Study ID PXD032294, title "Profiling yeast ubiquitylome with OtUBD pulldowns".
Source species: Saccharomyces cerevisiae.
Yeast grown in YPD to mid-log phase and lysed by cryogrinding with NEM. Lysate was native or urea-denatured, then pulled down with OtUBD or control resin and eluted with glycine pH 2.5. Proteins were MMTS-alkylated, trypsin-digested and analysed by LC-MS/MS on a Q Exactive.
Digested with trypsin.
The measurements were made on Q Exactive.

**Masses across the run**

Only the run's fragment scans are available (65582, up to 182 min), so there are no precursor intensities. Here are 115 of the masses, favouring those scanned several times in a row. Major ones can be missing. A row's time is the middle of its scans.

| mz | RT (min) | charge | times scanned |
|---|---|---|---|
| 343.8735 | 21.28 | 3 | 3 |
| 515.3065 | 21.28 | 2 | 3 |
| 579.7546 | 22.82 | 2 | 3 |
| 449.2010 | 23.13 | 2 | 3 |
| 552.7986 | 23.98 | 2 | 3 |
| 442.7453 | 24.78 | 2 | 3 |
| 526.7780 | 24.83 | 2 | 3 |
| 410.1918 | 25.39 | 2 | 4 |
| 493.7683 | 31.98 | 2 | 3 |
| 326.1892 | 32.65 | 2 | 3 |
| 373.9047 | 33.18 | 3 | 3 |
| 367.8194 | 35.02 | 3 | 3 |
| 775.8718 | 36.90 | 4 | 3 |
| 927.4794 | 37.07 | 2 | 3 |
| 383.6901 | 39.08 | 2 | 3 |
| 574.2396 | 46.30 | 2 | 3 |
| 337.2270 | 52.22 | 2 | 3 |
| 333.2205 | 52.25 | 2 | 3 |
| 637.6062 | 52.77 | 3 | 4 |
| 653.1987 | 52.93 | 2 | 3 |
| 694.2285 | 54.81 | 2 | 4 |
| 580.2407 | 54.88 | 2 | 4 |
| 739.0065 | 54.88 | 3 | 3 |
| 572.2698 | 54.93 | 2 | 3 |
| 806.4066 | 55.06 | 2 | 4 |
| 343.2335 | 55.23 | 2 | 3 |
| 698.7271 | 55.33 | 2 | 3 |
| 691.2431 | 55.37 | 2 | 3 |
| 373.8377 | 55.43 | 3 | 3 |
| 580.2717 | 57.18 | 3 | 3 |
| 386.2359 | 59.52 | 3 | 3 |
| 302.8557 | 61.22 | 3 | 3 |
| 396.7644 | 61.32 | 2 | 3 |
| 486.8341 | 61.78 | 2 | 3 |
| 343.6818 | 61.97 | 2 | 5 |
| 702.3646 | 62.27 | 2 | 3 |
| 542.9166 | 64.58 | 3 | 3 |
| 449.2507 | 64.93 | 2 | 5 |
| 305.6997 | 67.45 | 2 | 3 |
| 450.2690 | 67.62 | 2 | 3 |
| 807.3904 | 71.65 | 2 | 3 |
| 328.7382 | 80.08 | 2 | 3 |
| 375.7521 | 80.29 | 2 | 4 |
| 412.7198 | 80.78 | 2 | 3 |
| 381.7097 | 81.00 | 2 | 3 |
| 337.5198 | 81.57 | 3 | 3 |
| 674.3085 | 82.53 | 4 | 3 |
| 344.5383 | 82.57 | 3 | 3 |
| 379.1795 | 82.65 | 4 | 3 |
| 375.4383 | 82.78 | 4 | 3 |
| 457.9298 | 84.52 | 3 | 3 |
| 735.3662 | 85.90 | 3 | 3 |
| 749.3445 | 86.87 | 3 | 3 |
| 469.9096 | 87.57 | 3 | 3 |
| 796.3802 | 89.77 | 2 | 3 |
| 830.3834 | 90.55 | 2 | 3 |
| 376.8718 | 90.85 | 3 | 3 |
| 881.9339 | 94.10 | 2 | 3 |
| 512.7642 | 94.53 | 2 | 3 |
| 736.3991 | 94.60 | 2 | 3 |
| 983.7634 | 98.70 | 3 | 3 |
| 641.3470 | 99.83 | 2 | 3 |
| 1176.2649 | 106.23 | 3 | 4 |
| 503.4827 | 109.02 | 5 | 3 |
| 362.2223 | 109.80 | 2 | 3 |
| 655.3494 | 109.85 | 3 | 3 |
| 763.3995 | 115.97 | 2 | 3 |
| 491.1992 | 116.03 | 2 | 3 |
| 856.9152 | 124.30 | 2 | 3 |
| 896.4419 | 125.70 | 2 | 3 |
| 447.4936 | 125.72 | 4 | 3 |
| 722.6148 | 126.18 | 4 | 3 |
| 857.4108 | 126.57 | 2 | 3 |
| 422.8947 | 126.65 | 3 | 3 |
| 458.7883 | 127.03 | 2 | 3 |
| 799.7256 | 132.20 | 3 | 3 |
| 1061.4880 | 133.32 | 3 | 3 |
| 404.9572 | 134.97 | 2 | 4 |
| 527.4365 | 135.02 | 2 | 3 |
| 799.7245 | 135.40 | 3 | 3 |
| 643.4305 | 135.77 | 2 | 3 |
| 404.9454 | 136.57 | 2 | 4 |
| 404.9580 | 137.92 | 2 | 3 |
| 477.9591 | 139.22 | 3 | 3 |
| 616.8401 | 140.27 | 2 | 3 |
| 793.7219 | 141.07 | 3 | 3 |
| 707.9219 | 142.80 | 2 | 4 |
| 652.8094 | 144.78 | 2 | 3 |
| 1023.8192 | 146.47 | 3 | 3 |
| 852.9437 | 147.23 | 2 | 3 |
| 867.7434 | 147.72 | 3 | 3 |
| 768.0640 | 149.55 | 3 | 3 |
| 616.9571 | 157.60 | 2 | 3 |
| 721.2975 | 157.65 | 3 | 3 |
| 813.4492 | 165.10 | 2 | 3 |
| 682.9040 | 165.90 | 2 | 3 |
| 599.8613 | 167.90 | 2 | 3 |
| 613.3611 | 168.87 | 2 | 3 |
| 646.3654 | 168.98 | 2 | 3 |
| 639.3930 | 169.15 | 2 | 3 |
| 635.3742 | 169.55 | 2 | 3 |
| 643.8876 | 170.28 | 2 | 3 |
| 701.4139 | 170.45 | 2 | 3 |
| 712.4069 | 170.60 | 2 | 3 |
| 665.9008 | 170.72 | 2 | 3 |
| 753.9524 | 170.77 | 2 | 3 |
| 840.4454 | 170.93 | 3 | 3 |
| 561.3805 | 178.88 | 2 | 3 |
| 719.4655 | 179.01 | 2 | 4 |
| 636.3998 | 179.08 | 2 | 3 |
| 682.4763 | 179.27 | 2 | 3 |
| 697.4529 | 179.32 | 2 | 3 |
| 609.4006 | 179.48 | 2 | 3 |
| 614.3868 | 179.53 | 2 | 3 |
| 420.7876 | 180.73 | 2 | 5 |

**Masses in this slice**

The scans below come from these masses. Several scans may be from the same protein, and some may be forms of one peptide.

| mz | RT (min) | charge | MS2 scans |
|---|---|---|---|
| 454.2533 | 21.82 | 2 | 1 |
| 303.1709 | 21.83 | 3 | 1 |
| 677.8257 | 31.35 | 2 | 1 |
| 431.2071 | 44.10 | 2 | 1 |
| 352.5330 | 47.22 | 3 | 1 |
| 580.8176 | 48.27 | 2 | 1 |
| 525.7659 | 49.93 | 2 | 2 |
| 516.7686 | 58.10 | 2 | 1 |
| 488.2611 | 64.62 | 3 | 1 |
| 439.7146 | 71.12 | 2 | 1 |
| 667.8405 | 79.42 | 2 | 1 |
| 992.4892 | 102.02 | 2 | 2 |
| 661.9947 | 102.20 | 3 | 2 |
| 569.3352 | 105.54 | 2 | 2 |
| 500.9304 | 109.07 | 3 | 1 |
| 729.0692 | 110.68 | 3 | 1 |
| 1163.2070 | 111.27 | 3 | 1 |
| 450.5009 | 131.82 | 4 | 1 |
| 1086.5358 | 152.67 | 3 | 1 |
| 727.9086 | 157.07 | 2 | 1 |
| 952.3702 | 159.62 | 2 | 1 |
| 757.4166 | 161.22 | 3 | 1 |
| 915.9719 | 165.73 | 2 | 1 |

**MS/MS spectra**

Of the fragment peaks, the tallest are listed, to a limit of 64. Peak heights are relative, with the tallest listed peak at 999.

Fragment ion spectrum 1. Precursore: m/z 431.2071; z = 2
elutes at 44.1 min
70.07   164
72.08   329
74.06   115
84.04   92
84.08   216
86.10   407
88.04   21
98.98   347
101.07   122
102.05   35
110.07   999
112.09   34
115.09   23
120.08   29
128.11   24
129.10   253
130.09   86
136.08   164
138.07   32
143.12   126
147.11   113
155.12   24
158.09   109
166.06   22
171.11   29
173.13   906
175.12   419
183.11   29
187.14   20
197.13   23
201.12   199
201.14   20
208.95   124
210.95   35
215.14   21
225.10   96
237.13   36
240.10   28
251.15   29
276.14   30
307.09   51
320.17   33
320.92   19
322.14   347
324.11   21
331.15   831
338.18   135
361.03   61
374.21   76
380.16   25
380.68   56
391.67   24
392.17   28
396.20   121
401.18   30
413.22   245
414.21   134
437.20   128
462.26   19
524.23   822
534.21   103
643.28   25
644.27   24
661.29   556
Peak assignments:
175.12 y1 +R
324.11 y2 +C(+45.99)
437.20 y3 +L
524.23 y4 +S
661.29 y5 +H
331.15 y5^2
380.68 y6^2 +V
201.12 b2 +TV
338.18 b3 +H
158.09 y1-NH3
307.09 y2-NH3
643.28 y5-H2O
644.27 y5-NH3
322.14 y5-H2O^2
183.11 b2-H2O
320.17 b3-H2O
74.06 a1
173.13 a2
225.10 HS internal
237.13 VH internal
72.08 immonium V
86.10 immonium L/I
110.07 immonium H
112.09 immonium R-NH3
ID: TVHSLC(+45.99)R - near certain
Source protein: Multifunctional protein URA2 (URA2, P07259)

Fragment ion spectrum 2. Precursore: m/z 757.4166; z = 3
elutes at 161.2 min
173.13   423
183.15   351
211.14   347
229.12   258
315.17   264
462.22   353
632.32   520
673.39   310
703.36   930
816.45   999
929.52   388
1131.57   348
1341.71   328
Peak assignments:
462.22 y4
632.32 y6 +AV
703.36 y7 +A
816.45 y8 +L
929.52 y9 +L
1131.57 b11
1341.71 b13 +PL
315.17 y3-H2O
183.15 LP-CO internal
211.14 LP internal
229.12 VE internal
ID: VDVGM(+15.99)GIKDSLPLLLAAVEEGK - very likely
Source protein: Multifunctional protein URA2 (URA2, P07259)

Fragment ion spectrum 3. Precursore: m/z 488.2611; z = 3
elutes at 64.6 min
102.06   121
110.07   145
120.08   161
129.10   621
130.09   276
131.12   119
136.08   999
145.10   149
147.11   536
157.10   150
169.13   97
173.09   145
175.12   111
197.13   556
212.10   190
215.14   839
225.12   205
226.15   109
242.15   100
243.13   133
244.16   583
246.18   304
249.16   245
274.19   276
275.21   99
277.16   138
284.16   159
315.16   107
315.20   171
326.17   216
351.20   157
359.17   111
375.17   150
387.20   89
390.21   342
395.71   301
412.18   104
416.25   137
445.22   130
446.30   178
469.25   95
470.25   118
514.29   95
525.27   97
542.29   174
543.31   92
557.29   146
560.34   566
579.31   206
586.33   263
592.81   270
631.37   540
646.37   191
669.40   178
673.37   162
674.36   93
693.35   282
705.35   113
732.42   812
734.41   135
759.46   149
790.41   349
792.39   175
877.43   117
Peak assignments:
147.11 y1 +K
244.16 y2 +P
315.20 y3 +A
416.25 y4 +T
579.31 y5 +Y
693.35 y6 +N
790.41 y7 +P
395.71 y7^2
877.43 y8 +S
390.21 b3 +KNF
586.33 b5 +PV
673.37 b6 +S
129.10 y1-H2O
130.09 y1-NH3
226.15 y2-H2O
387.20 y7-NH3^2
284.16 PVS internal
359.17 NFP internal
375.17 PNY internal
120.08 immonium F
136.08 immonium Y
ID: KNFPVSPNYTAPK - near certain
Source protein: C-22 sterol desaturase ERG5 (ERG5, P54781)
Probable second peptide in the scan: ELTANSIVK, charge 2, m/z 487.78; its peaks: b2 243.13, y2 246.18, y4 446.30, y5 560.34, y6 631.37, y7 732.42

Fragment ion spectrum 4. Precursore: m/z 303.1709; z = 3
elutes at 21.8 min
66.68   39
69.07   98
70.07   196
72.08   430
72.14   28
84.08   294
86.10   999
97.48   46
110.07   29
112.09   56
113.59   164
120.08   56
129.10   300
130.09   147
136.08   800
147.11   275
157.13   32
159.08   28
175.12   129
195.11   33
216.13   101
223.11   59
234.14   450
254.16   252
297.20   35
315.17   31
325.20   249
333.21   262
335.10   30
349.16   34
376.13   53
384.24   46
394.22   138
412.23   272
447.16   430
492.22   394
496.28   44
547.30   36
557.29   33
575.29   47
Peak assignments:
147.11 y1 +K
234.14 y2 +S
333.21 y3 +V
496.28 y4 +Y
254.16 b2 +RP
325.20 b3 +A
412.23 b4 +S
575.29 b5 +Y
129.10 y1-H2O
130.09 y1-NH3
216.13 y2-H2O
394.22 b4-H2O
557.29 b5-H2O
297.20 a3
384.24 a4
547.30 a5
159.08 AS internal
70.07 immonium P
72.08 immonium V
84.08 immonium K-NH3
112.09 immonium R-NH3
136.08 immonium Y
ID: RPASYVSK - near certain
Source protein: Multifunctional protein URA2 (URA2, P07259)

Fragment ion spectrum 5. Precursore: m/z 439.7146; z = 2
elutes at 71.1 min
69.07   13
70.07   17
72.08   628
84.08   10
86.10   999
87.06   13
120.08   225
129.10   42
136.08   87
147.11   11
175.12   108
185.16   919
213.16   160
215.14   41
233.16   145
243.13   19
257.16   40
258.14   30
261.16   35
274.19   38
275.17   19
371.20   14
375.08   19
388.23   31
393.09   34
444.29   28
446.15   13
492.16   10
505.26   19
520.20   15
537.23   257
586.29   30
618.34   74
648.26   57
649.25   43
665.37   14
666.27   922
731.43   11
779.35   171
Peak assignments:
175.12 y1 +R
274.19 y2 +V
388.23 y3 +N
537.23 y4 +C(+45.99)
666.27 y5 +E
779.35 y6 +I
213.16 b2 +VI
257.16 y2-NH3
371.20 y3-NH3
520.20 y4-NH3
648.26 y5-H2O
649.25 y5-NH3
185.16 a2
215.14 IE-CO internal
243.13 IE internal
375.08 EC(+45.99)N-H2O internal
393.09 EC(+45.99)N internal
492.16 EC(+45.99)NV internal
72.08 immonium V
86.10 immonium L/I
87.06 immonium N
ID: VIEC(+45.99)NVR - near certain
Source protein: Multifunctional protein URA2 (URA2, P07259)

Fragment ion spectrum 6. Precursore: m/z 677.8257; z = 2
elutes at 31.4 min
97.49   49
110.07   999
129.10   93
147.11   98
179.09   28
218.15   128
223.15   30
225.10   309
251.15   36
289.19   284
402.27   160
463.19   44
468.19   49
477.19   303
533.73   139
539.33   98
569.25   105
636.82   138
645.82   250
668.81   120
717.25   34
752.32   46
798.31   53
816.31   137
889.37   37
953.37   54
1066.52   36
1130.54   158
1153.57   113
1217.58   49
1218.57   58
Peak assignments:
147.11 y1 +K
218.15 y2 +A
289.19 y3 +A
402.27 y4 +I
539.33 y5 +H
1130.54 y10
1217.58 y11 +S
225.10 b2 +HS
717.25 b6
816.31 b7 +V
953.37 b8 +H
477.19 b8^2
533.73 b9^2 +I
569.25 b10^2 +A
129.10 y1-H2O
752.32 b7-CH4SO
798.31 b7-H2O
889.37 b8-CH4SO
468.19 b8-H2O^2
645.82 parent-CH4SO^2
668.81 parent-H2O^2
223.15 HI-CO internal
251.15 HI internal
110.07 immonium H
ID: HSEEM(+15.99)SVHIAAK - near certain
Source protein: Multifunctional protein URA2 (URA2, P07259)

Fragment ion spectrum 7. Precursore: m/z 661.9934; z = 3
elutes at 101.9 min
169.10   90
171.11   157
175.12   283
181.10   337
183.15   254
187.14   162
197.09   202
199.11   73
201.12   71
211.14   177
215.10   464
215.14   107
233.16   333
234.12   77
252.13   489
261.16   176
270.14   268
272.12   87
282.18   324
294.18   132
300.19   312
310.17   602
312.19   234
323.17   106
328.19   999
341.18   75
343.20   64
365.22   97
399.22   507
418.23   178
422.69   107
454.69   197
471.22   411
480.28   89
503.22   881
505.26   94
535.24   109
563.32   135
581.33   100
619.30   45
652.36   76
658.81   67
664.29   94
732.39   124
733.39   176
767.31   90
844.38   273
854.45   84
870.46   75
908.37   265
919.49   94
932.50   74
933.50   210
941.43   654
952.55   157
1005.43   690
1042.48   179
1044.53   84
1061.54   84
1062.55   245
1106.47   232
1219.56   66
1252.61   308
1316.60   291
Peak assignments:
175.12 y1 +R
535.24 y5
664.29 y6 +E
908.37 y8 +PM(+15.99)
454.69 y8^2
1005.43 y9 +P
503.22 y9^2
1106.47 y10 +T
1219.56 y11 +I
1316.60 y12 +P
658.81 y12^2
215.10 b2 +(+42.01)-AT
328.19 b3 +I
399.22 b4 +A
844.38 y8-CH4SO
422.69 y8-CH4SO^2
941.43 y9-CH4SO
471.22 y9-CH4SO^2
1042.48 y10-CH4SO
1252.61 y12-CH4SO
197.09 b2-H2O
310.17 b3-H2O
300.19 a3
169.10 AP internal
171.11 PT-CO internal
181.10 PT-H2O internal
183.15 PI-CO internal
187.14 TI-CO internal
199.11 PT internal
211.14 PI internal
215.14 TI internal
252.13 APT-H2O internal
270.14 APT internal
282.18 IAP internal
294.18 PIT-H2O internal
312.19 PIT internal
341.18 APTA internal
480.28 PTAPI internal
581.33 PTAPIT internal
ID: (+42.01)-ATIAPTAPITPPM(+15.99)ESTGDR - near certain
Source protein: Multifunctional protein URA2 (URA2, P07259)

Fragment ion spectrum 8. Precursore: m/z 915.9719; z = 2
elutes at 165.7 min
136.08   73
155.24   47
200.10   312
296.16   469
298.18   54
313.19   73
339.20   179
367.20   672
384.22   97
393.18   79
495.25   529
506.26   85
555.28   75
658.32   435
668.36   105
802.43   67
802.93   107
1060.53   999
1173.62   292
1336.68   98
Peak assignments:
393.18 y3 +MDK
506.26 y4 +I
1060.53 y9
1173.62 y10 +L
1336.68 y11 +Y
296.16 b3 +(-17.03)-QAL
367.20 b4 +A
495.25 b5 +Q
658.32 b6 +Y
339.20 a4
200.10 AQ internal
298.18 LPS internal
313.19 LAQ internal
384.22 ALAQ internal
555.28 PSLEQ internal
668.36 PSLEQI internal
136.08 immonium Y
ID: (-17.03)-QALAQYLPSLEQIMDK - very likely
Source protein: C-22 sterol desaturase ERG5 (ERG5, P54781)

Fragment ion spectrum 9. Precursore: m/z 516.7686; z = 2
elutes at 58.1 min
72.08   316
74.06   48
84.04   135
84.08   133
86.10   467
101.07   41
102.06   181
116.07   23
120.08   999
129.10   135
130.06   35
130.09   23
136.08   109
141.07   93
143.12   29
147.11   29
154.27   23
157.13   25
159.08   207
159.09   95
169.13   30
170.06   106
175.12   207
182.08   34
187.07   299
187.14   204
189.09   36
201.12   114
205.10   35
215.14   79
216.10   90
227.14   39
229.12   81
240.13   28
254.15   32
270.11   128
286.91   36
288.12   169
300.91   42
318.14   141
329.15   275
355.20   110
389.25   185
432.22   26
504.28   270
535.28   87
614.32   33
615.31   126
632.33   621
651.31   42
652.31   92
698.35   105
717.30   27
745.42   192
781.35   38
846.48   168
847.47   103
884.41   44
Peak assignments:
175.12 y1 +R
389.25 y3 +TI
504.28 y4 +D
632.33 y5 +Q
745.42 y6 +L
846.48 y7 +T
187.07 b2 +GE
288.12 b3 +T
614.32 y5-H2O
615.31 y5-NH3
270.11 b3-H2O
159.08 a2
187.14 TL-CO internal
215.14 TL internal
74.06 immonium T
84.04 immonium E-H2O
86.10 immonium L/I
101.07 immonium Q
102.06 immonium E
ID: GETLQDTIR - near certain
Source protein: Multifunctional protein URA2 (URA2, P07259)

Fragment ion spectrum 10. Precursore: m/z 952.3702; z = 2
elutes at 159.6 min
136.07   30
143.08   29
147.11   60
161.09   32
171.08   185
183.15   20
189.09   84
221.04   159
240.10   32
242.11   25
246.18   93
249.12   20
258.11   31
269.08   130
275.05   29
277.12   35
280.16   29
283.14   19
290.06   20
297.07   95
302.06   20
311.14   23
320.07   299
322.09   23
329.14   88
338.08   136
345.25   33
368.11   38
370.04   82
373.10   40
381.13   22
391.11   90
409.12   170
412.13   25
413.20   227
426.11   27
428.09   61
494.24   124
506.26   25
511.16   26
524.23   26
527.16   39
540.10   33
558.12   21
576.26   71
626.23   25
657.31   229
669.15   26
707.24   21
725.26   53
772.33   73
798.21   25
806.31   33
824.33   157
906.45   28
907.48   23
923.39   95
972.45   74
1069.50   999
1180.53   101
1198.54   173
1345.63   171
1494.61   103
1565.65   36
Peak assignments:
147.11 y1 +K
246.18 y2 +V
345.25 y3 +V
494.24 y4 +C(+45.99)
657.31 y5 +Y
772.33 y6 +D
972.45 y8 +SL
1069.50 y9 +P
1198.54 y10 +E
1345.63 y11 +F
1494.61 y12 +C(+45.99)
1565.65 y13 +A
189.09 b2 +ST
338.08 b3 +C(+45.99)
409.12 b4 +A
558.12 b5 +C(+45.99)
1180.53 y10-H2O
171.08 b2-H2O
320.07 b3-H2O
391.11 b4-H2O
540.10 b5-H2O
161.09 a2
381.13 a4
221.04 C(+45.99)A internal
249.12 FE-CO internal
269.08 C(+45.99)F-CO internal
277.12 FE internal
297.07 C(+45.99)F internal
322.09 TC(+45.99)A internal
368.11 AC(+45.99)F internal
370.04 C(+45.99)AC(+45.99) internal
412.13 YC(+45.99)V internal
413.20 PSLD internal
426.11 C(+45.99)FE internal
428.09 DYC(+45.99) internal
527.16 DYC(+45.99)V internal
576.26 PSLDY internal
725.26 PSLDYC(+45.99) internal
136.07 immonium Y
ID: STC(+45.99)AC(+45.99)FEPSLDYC(+45.99)VVK at M+1 - near certain
Source protein: Multifunctional protein URA2 (URA2, P07259)

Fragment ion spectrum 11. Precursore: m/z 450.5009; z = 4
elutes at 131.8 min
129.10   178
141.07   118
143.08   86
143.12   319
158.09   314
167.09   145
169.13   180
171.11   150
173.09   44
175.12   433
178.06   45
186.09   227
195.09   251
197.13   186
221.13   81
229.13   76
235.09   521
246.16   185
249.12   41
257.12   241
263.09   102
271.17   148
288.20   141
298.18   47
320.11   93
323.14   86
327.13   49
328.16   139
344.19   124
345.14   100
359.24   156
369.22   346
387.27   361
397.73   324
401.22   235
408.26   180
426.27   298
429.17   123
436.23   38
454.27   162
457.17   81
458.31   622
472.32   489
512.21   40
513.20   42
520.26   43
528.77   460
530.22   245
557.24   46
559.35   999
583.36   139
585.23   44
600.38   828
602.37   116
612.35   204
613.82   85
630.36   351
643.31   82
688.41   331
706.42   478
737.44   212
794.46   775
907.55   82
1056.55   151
Peak assignments:
175.12 y1 +R
246.16 y2 +A
359.24 y3 +I
472.32 y4 +L
600.38 y5 +Q
737.44 y6 +H
369.22 y6^2
794.46 y7 +G
397.73 y7^2
907.55 y8 +L
454.27 y8^2
1056.55 y9 +C(+45.99)
528.77 y9^2
613.82 y11^2 +GI
426.27 b4
630.36 b6 +FG
158.09 y1-NH3
229.13 y2-NH3
583.36 y5-NH3
520.26 y9-NH3^2
408.26 b4-H2O
612.35 b6-H2O
143.12 GI-CO internal
167.09 GH-CO internal
169.13 PV-CO internal
171.11 GI internal
195.09 GH internal
197.13 PV internal
235.09 IC(+45.99)-CO internal
263.09 IC(+45.99) internal
298.18 TPV internal
320.11 GIC(+45.99) internal
323.14 GHQ internal
344.19 PVF internal
401.22 PVFG internal
436.23 LGHQ internal
457.17 C(+45.99)LGH internal
ID: KTPVFGIC(+45.99)LGHQLIAR - near certain
Source protein: Multifunctional protein URA2 (URA2, P07259)

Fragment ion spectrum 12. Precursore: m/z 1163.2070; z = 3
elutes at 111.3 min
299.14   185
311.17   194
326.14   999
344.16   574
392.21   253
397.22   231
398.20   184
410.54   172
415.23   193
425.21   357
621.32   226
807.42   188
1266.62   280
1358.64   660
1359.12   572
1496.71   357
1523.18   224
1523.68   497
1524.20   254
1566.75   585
Peak assignments:
392.21 y4
621.32 y6 +TQ
807.42 y8 +SV
1266.62 y12
1566.75 y16
1523.18 y29^2
344.16 b4
326.14 b4-H2O
425.21 b5-H2O
1523.68 y29^2 M+1
ID: AANSVSQDSSYTDFSFTIAGTAHNAHSVTQSASK - toss-up
Source protein: Multifunctional protein URA2 (URA2, P07259), if the peptide is right

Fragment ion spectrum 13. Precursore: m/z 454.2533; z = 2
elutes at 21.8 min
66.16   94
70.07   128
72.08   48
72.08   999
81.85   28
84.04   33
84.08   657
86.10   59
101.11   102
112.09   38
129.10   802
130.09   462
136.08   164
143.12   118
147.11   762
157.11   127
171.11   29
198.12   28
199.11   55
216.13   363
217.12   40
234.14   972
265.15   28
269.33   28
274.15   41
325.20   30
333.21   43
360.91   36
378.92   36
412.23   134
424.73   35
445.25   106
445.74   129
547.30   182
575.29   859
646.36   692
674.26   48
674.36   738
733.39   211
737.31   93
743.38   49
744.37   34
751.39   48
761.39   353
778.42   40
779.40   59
Same neutral mass as scan 4, in a different charge state and at about the same time. Shared peaks include scan 4's b3, b4, b5, y1, y2 and y3.
Peak assignments:
147.11 y1 +K
234.14 y2 +S
333.21 y3 +V
751.39 y7
325.20 b3 +RPA
412.23 b4 +S
575.29 b5 +Y
674.36 b6 +V
761.39 b7 +S
129.10 y1-H2O
130.09 y1-NH3
216.13 y2-H2O
217.12 y2-NH3
733.39 y7-H2O
743.38 b7-H2O
744.37 b7-NH3
547.30 a5
646.36 a6
445.25 parent-H2O^2
445.74 parent-NH3^2
70.07 immonium P
72.08 immonium V
84.08 immonium K-NH3
101.11 immonium K
112.09 immonium R-NH3
136.08 immonium Y
ID: RPASYVSK - near certain
Source protein: Multifunctional protein URA2 (URA2, P07259)

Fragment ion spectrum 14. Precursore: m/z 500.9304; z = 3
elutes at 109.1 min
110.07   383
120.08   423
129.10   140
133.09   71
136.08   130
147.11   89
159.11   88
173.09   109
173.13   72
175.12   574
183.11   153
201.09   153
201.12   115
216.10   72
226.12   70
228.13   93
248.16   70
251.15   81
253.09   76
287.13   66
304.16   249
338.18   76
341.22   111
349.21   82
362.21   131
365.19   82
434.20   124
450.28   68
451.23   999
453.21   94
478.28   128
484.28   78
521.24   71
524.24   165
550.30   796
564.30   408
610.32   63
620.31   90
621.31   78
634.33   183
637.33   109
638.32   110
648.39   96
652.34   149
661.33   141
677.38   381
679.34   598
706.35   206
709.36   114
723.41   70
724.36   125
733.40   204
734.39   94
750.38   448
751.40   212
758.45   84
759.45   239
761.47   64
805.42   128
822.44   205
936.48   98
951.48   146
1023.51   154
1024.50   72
Peak assignments:
175.12 y1 +R
304.16 y2 +E
451.23 y3 +F
226.12 y3^2
550.30 y4 +V
679.34 y5 +E
750.38 y6 +A
936.48 y8 +SV
1023.51 y9 +S
637.33 y11^2 +LH
228.13 b2 +IN
341.22 b3 +L
478.28 b4 +H
652.34 b6 +SS
822.44 b8 +VA
951.48 b9 +E
287.13 y2-NH3
434.20 y3-NH3
661.33 y5-H2O
634.33 b6-H2O
733.40 b7-H2O
805.42 b8-NH3
173.09 AE-CO internal
201.09 AE internal
251.15 LH internal
338.18 LHS internal
365.19 NLH internal
110.07 immonium H
120.08 immonium F
ID: INLHSSVAEVFER - near certain
Source protein: Carboxypeptidase S (CPS1, P27614)

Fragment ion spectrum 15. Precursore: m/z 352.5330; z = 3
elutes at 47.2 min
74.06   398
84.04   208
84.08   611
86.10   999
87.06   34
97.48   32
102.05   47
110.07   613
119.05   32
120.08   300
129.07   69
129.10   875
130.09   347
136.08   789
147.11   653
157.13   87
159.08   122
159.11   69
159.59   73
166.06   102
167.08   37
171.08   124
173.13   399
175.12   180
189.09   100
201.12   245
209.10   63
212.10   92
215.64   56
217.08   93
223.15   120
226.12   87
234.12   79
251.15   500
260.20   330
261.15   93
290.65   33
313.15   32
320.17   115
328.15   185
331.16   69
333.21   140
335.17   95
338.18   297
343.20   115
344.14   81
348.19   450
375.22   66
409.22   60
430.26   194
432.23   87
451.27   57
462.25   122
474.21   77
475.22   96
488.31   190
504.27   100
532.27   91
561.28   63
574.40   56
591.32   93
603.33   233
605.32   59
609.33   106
Peak assignments:
147.11 y1 +K
74.06 y1^2
261.15 y2 +N
348.19 y3 +S
504.27 y5 +GV
605.32 y6 +T
201.12 b2 +SI
338.18 b3 +H
451.27 b4 +I
609.33 b6 +TG
129.10 y1-H2O
130.09 y1-NH3
331.16 y3-NH3
320.17 b3-H2O
591.32 b6-H2O
173.13 a2
159.08 TG internal
223.15 IH-CO internal
251.15 IH internal
409.22 HITG internal
84.08 immonium K-NH3
86.10 immonium L/I
87.06 immonium N
110.07 immonium H
ID: SIHITGVSNK - near certain
Source protein: Multifunctional protein URA2 (URA2, P07259)

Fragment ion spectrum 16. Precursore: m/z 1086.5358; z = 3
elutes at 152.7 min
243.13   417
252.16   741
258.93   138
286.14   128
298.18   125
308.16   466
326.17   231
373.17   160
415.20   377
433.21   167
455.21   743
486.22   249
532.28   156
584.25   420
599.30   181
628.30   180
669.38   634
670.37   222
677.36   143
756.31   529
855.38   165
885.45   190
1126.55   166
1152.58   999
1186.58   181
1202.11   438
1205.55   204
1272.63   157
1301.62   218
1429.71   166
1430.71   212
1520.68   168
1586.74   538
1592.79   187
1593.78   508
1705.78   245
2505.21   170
Peak assignments:
669.38 y5
885.45 y7 +SE
1186.58 y10 +ETA
1301.62 y11 +D
1429.71 y12 +K
1592.79 y13 +Y
1152.58 y20^2
1202.11 y21^2 +V
326.17 b3 +(-17.03)-QTL
455.21 b4 +E
584.25 b5 +E
756.31 b7 +DG
855.38 b8 +V
308.16 b3-H2O
298.18 a3
243.13 LE internal
373.17 KDE internal
486.22 PTTAD internal
599.30 PTTADI internal
1430.71 y12 M+1
ID: (-17.03)-QTLEEDGVVPTTADIIYKDETASEPHFLR - very likely
Source protein: 3-hydroxy-3-methylglutaryl-coenzyme A reductase 2 (HMG2, P12684)

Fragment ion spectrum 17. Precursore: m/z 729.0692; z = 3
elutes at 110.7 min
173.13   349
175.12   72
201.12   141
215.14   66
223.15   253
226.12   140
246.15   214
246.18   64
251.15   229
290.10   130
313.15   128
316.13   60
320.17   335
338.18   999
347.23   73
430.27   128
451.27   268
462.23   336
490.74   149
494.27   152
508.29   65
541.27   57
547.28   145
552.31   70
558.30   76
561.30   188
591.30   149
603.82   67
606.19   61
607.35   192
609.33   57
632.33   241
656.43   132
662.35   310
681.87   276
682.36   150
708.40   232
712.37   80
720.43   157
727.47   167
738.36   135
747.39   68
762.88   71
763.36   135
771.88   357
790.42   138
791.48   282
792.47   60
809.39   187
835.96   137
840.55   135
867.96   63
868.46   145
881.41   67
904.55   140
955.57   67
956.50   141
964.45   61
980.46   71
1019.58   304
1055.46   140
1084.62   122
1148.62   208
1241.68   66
Relative to scan 15, this peptide measures about 1129.61 Da heavier. Shared peaks include that scan's b2, b3, b4 and b6.
Peak assignments:
246.18 y2 +VK
347.23 y3 +T
494.27 y4 +M(+15.99)
607.35 y5 +I
720.43 y6 +L
791.48 y7 +A
904.55 y8 +L
1019.58 y9 +D
1148.62 y10 +E
867.96 y16^2
201.12 b2 +SI
338.18 b3 +H
451.27 b4 +I
552.31 b5 +T
609.33 b6 +G
708.40 b7 +V
430.27 y4-CH4SO
656.43 y6-CH4SO
727.47 y7-CH4SO
1084.62 y10-CH4SO
835.96 y16-CH4SO^2
320.17 b3-H2O
173.13 a2
215.14 IT internal
223.15 IH-CO internal
251.15 IH internal
ID: SIHITGVSNKEDLALIM(+15.99)TVK - near certain
Source protein: Multifunctional protein URA2 (URA2, P07259)

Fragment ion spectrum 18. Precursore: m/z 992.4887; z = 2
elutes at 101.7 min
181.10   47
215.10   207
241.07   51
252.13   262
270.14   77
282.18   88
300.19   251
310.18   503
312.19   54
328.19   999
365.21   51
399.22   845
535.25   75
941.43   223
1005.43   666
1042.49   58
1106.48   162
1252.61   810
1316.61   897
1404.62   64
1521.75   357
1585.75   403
The same neutral mass as scan 7, in a different charge state and at about the same time. Shared peaks include scan 7's b2, b3, b4, y5, y9, y10 and y12.
Peak assignments:
535.25 y5
1005.43 y9
1106.48 y10 +T
1316.61 y12 +PI
1585.75 y15 +PTA
215.10 b2 +(+42.01)-AT
328.19 b3 +I
399.22 b4 +A
941.43 y9-CH4SO
1252.61 y12-CH4SO
1521.75 y15-CH4SO
310.18 b3-H2O
300.19 a3
252.13 APT-H2O internal
270.14 APT internal
282.18 IAP internal
312.19 PIT internal
ID: (+42.01)-ATIAPTAPITPPM(+15.99)ESTGDR - very likely
Source protein: Multifunctional protein URA2 (URA2, P07259)

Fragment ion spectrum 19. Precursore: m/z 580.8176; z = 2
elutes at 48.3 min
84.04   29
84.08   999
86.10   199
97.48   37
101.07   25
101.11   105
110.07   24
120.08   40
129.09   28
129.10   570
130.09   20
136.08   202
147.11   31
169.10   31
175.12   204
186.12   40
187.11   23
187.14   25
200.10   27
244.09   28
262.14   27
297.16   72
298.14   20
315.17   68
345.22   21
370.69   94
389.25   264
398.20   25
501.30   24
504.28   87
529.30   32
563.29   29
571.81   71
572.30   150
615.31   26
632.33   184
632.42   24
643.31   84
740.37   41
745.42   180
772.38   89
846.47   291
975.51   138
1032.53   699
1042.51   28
Compared with scan 9, the neutral mass is about 128.10 Da heavier. Shared peaks include that scan's y1, y3, y4, y5, y6 and y7. Shifted by that mass: that scan's b2 to 315.17 (b3 here).
Peak assignments:
175.12 y1 +R
389.25 y3 +TI
504.28 y4 +D
632.33 y5 +Q
745.42 y6 +L
846.47 y7 +T
975.51 y8 +E
1032.53 y9 +G
186.12 b2 +KG
315.17 b3 +E
529.30 b5 +TL
772.38 b7 +QD
615.31 y5-NH3
169.10 b2-NH3
297.16 b3-H2O
298.14 b3-NH3
398.20 b4-H2O
101.11 a1
501.30 a5
571.81 parent-H2O^2
572.30 parent-NH3^2
244.09 QD internal
84.04 immonium E-H2O
84.08 immonium K-NH3
86.10 immonium L/I
101.07 immonium Q
ID: KGETLQDTIR - near certain
Source protein: Multifunctional protein URA2 (URA2, P07259)

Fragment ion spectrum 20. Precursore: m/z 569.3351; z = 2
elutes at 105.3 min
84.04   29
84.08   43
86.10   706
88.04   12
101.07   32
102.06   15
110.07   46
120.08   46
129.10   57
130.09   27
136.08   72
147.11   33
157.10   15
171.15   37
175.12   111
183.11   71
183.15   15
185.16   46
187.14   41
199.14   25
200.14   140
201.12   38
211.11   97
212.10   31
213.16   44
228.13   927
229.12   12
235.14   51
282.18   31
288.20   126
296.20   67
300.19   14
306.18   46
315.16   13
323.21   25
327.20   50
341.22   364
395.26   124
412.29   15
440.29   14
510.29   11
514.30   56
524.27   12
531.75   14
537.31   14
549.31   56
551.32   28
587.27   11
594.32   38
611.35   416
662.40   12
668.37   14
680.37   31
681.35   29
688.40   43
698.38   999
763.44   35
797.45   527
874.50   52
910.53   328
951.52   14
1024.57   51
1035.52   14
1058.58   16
Peak assignments:
175.12 y1 +R
288.20 y2 +L
514.30 y4 +PE
611.35 y5 +P
306.18 y5^2
698.38 y6 +S
797.45 y7 +V
910.53 y8 +L
1024.57 y9 +N
228.13 b2 +IN
341.22 b3 +L
440.29 b4 +V
594.32 y5-NH3
680.37 y6-H2O
681.35 y6-NH3
211.11 b2-NH3
323.21 b3-H2O
510.29 b5-NH3
200.14 a2
412.29 a4
185.16 LV-CO internal
213.16 LV internal
282.18 LVS-H2O internal
300.19 LVS internal
327.20 NLV internal
84.04 immonium E-H2O
86.10 immonium L/I
102.06 immonium E
ID: INLVSPPELR - near certain
Source protein: Multifunctional protein URA2 (URA2, P07259)

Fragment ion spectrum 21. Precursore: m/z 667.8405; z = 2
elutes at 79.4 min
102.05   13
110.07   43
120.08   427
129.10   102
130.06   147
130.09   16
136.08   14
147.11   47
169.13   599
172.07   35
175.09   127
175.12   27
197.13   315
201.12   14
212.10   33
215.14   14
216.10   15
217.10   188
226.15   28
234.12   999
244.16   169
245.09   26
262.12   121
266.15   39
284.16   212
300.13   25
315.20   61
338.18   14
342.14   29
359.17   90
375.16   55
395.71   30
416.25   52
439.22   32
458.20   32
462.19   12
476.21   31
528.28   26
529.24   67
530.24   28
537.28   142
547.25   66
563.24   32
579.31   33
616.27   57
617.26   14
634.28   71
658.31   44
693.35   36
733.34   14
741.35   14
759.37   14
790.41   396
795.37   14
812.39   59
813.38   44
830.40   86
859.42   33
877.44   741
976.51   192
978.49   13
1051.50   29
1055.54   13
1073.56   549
Relative to scan 3, the neutral mass is about 128.10 Da lighter. The peaks in common include that scan's y2, y3, y4, y5, y6, y7, y7^2 and y8. Moved by the same mass: that scan's b3 to 262.12 (b2 here).
Peak assignments:
147.11 y1 +K
244.16 y2 +P
315.20 y3 +A
416.25 y4 +T
579.31 y5 +Y
693.35 y6 +N
790.41 y7 +P
395.71 y7^2
877.44 y8 +S
439.22 y8^2
976.51 y9 +V
1073.56 y10 +P
537.28 y10^2
262.12 b2 +NF
359.17 b3 +P
129.10 y1-H2O
130.09 y1-NH3
226.15 y2-H2O
338.18 y6-H2O^2
859.42 y8-H2O
528.28 y10-H2O^2
245.09 b2-NH3
342.14 b3-NH3
234.12 a2
169.13 PV-CO internal
197.13 PV internal
212.10 PN internal
266.15 PVS-H2O internal
284.16 PVS internal
375.16 PNY internal
462.19 SPNY internal
476.21 PNYT internal
547.25 PNYTA internal
658.31 PVSPNY internal
120.08 immonium F
136.08 immonium Y
ID: NFPVSPNYTAPK - near certain
Source protein: C-22 sterol desaturase ERG5 (ERG5, P54781)

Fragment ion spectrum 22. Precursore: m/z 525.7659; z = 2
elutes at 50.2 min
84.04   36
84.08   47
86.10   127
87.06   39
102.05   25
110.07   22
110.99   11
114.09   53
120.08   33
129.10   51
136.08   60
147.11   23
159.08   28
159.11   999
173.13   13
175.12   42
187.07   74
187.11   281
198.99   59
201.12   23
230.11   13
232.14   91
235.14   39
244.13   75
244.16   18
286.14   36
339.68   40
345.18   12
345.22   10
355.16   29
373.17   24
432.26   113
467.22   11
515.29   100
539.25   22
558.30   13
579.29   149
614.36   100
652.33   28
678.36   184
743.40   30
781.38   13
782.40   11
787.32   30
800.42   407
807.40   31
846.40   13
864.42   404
Peak assignments:
175.12 y1 +R
232.14 y2 +G
345.22 y3 +I
432.26 y4 +S
579.29 y5 +M(+15.99)
678.36 y6 +V
339.68 y6^2
807.40 y7 +E
864.42 y8 +G
187.11 b2 +SV
244.13 b3 +G
373.17 b4 +E
515.29 y5-CH4SO
614.36 y6-CH4SO
743.40 y7-CH4SO
800.42 y8-CH4SO
846.40 y8-H2O
355.16 b4-H2O
159.11 a2
345.18 a4
159.08 GE-CO internal
173.13 SI-CO internal
187.07 GE internal
201.12 SI internal
286.14 VGE internal
84.04 immonium E-H2O
86.10 immonium L/I
102.05 immonium E
ID: SVGEVM(+15.99)SIGR - near certain
Source protein: Multifunctional protein URA2 (URA2, P07259)

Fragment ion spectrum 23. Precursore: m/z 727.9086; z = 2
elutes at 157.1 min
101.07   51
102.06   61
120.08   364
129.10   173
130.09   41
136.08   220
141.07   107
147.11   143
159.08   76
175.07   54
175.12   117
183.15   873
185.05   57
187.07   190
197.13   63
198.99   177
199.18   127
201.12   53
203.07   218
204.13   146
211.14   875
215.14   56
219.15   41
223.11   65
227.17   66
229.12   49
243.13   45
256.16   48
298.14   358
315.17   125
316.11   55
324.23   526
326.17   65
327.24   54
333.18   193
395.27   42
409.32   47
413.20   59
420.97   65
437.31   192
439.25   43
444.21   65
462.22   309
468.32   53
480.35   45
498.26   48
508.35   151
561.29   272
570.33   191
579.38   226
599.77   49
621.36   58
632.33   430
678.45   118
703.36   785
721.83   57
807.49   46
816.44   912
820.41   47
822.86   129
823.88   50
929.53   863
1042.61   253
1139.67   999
Compared with scan 2, this peptide measures about 815.43 Da lighter. The peaks in common include scan 2's y4, y6, y7, y8 and y9.
Peak assignments:
147.11 y1 +K
204.13 y2 +G
333.18 y3 +E
462.22 y4 +E
561.29 y5 +V
632.33 y6 +A
703.36 y7 +A
816.44 y8 +L
929.53 y9 +L
1042.61 y10 +L
1139.67 y11 +P
570.33 y11^2
203.07 b2 +DS
413.20 b4 +LP
129.10 y1-H2O
130.09 y1-NH3
315.17 y3-H2O
444.21 y4-H2O
185.05 b2-H2O
298.14 b3-H2O
621.36 b6-H2O
175.07 a2
159.08 EG-CO internal
183.15 LP-CO internal
187.07 EG internal
199.18 LL-CO internal
201.12 SL internal
211.14 LP internal
227.17 LL internal
229.12 VE internal
256.16 LAA internal
316.11 EEG internal
324.23 LPL internal
437.31 LPLL internal
508.35 PLLLA internal
579.38 PLLLAA internal
102.06 immonium E
ID: DSLPLLLAAVEEGK - near certain
Source protein: Multifunctional protein URA2 (URA2, P07259)

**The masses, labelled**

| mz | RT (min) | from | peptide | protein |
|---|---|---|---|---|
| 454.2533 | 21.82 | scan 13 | RPASYVSK | URA2 |
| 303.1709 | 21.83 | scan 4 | RPASYVSK | URA2 |
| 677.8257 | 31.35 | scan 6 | HSEEM(+15.99)SVHIAAK | URA2 |
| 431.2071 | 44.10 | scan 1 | TVHSLC(+45.99)R | URA2 |
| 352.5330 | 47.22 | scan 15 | SIHITGVSNK | URA2 |
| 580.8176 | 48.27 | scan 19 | KGETLQDTIR | URA2 |
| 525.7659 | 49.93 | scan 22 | SVGEVM(+15.99)SIGR | URA2 |
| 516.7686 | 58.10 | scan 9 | GETLQDTIR | URA2 |
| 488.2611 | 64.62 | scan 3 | KNFPVSPNYTAPK | ERG5 |
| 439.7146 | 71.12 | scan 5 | VIEC(+45.99)NVR | URA2 |
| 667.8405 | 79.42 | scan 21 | NFPVSPNYTAPK | ERG5 |
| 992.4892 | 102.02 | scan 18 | (+42.01)-ATIAPTAPITPPM(+15.99)ESTGDR | URA2 |
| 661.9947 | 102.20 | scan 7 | (+42.01)-ATIAPTAPITPPM(+15.99)ESTGDR | URA2 |
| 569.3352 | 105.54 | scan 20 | INLVSPPELR | URA2 |
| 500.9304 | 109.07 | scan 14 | INLHSSVAEVFER | CPS1 |
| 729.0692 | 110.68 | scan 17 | SIHITGVSNKEDLALIM(+15.99)TVK | URA2 |
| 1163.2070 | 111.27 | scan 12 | AANSVSQDSSYTDFSFTIAGTAHNAHSVTQSASK (uncertain) | URA2, if the peptide is right |
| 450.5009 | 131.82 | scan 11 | KTPVFGIC(+45.99)LGHQLIAR | URA2 |
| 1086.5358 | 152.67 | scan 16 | (-17.03)-QTLEEDGVVPTTADIIYKDETASEPHFLR | HMG2 |
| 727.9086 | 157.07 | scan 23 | DSLPLLLAAVEEGK | URA2 |
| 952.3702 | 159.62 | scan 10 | STC(+45.99)AC(+45.99)FEPSLDYC(+45.99)VVK at M+1 | URA2 |
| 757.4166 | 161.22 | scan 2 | VDVGM(+15.99)GIKDSLPLLLAAVEEGK | URA2 |
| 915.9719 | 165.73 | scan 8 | (-17.03)-QALAQYLPSLEQIMDK | ERG5 |

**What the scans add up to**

- Scans 1, 2, 4, 5, 6, 7, 9, 10, 11, 13, 15, 17, 18, 19, 20, 22 and 23: 15 peptides of Multifunctional protein URA2 (URA2, P07259). These scans cover residues 2-20, 295-310, 768-783, 805-814, 1259-1265, 1449-1456, 1651-1670, 1734-1755, 1990-1999, 2012-2023, 2073-2079 and 2088-2097 of its 2214 residues. Scan 12 may belong here too.
- Scans 3, 8 and 21: 3 peptides of C-22 sterol desaturase ERG5 (ERG5, P54781). These scans cover residues 173-188 and 412-424 of its 538 residues.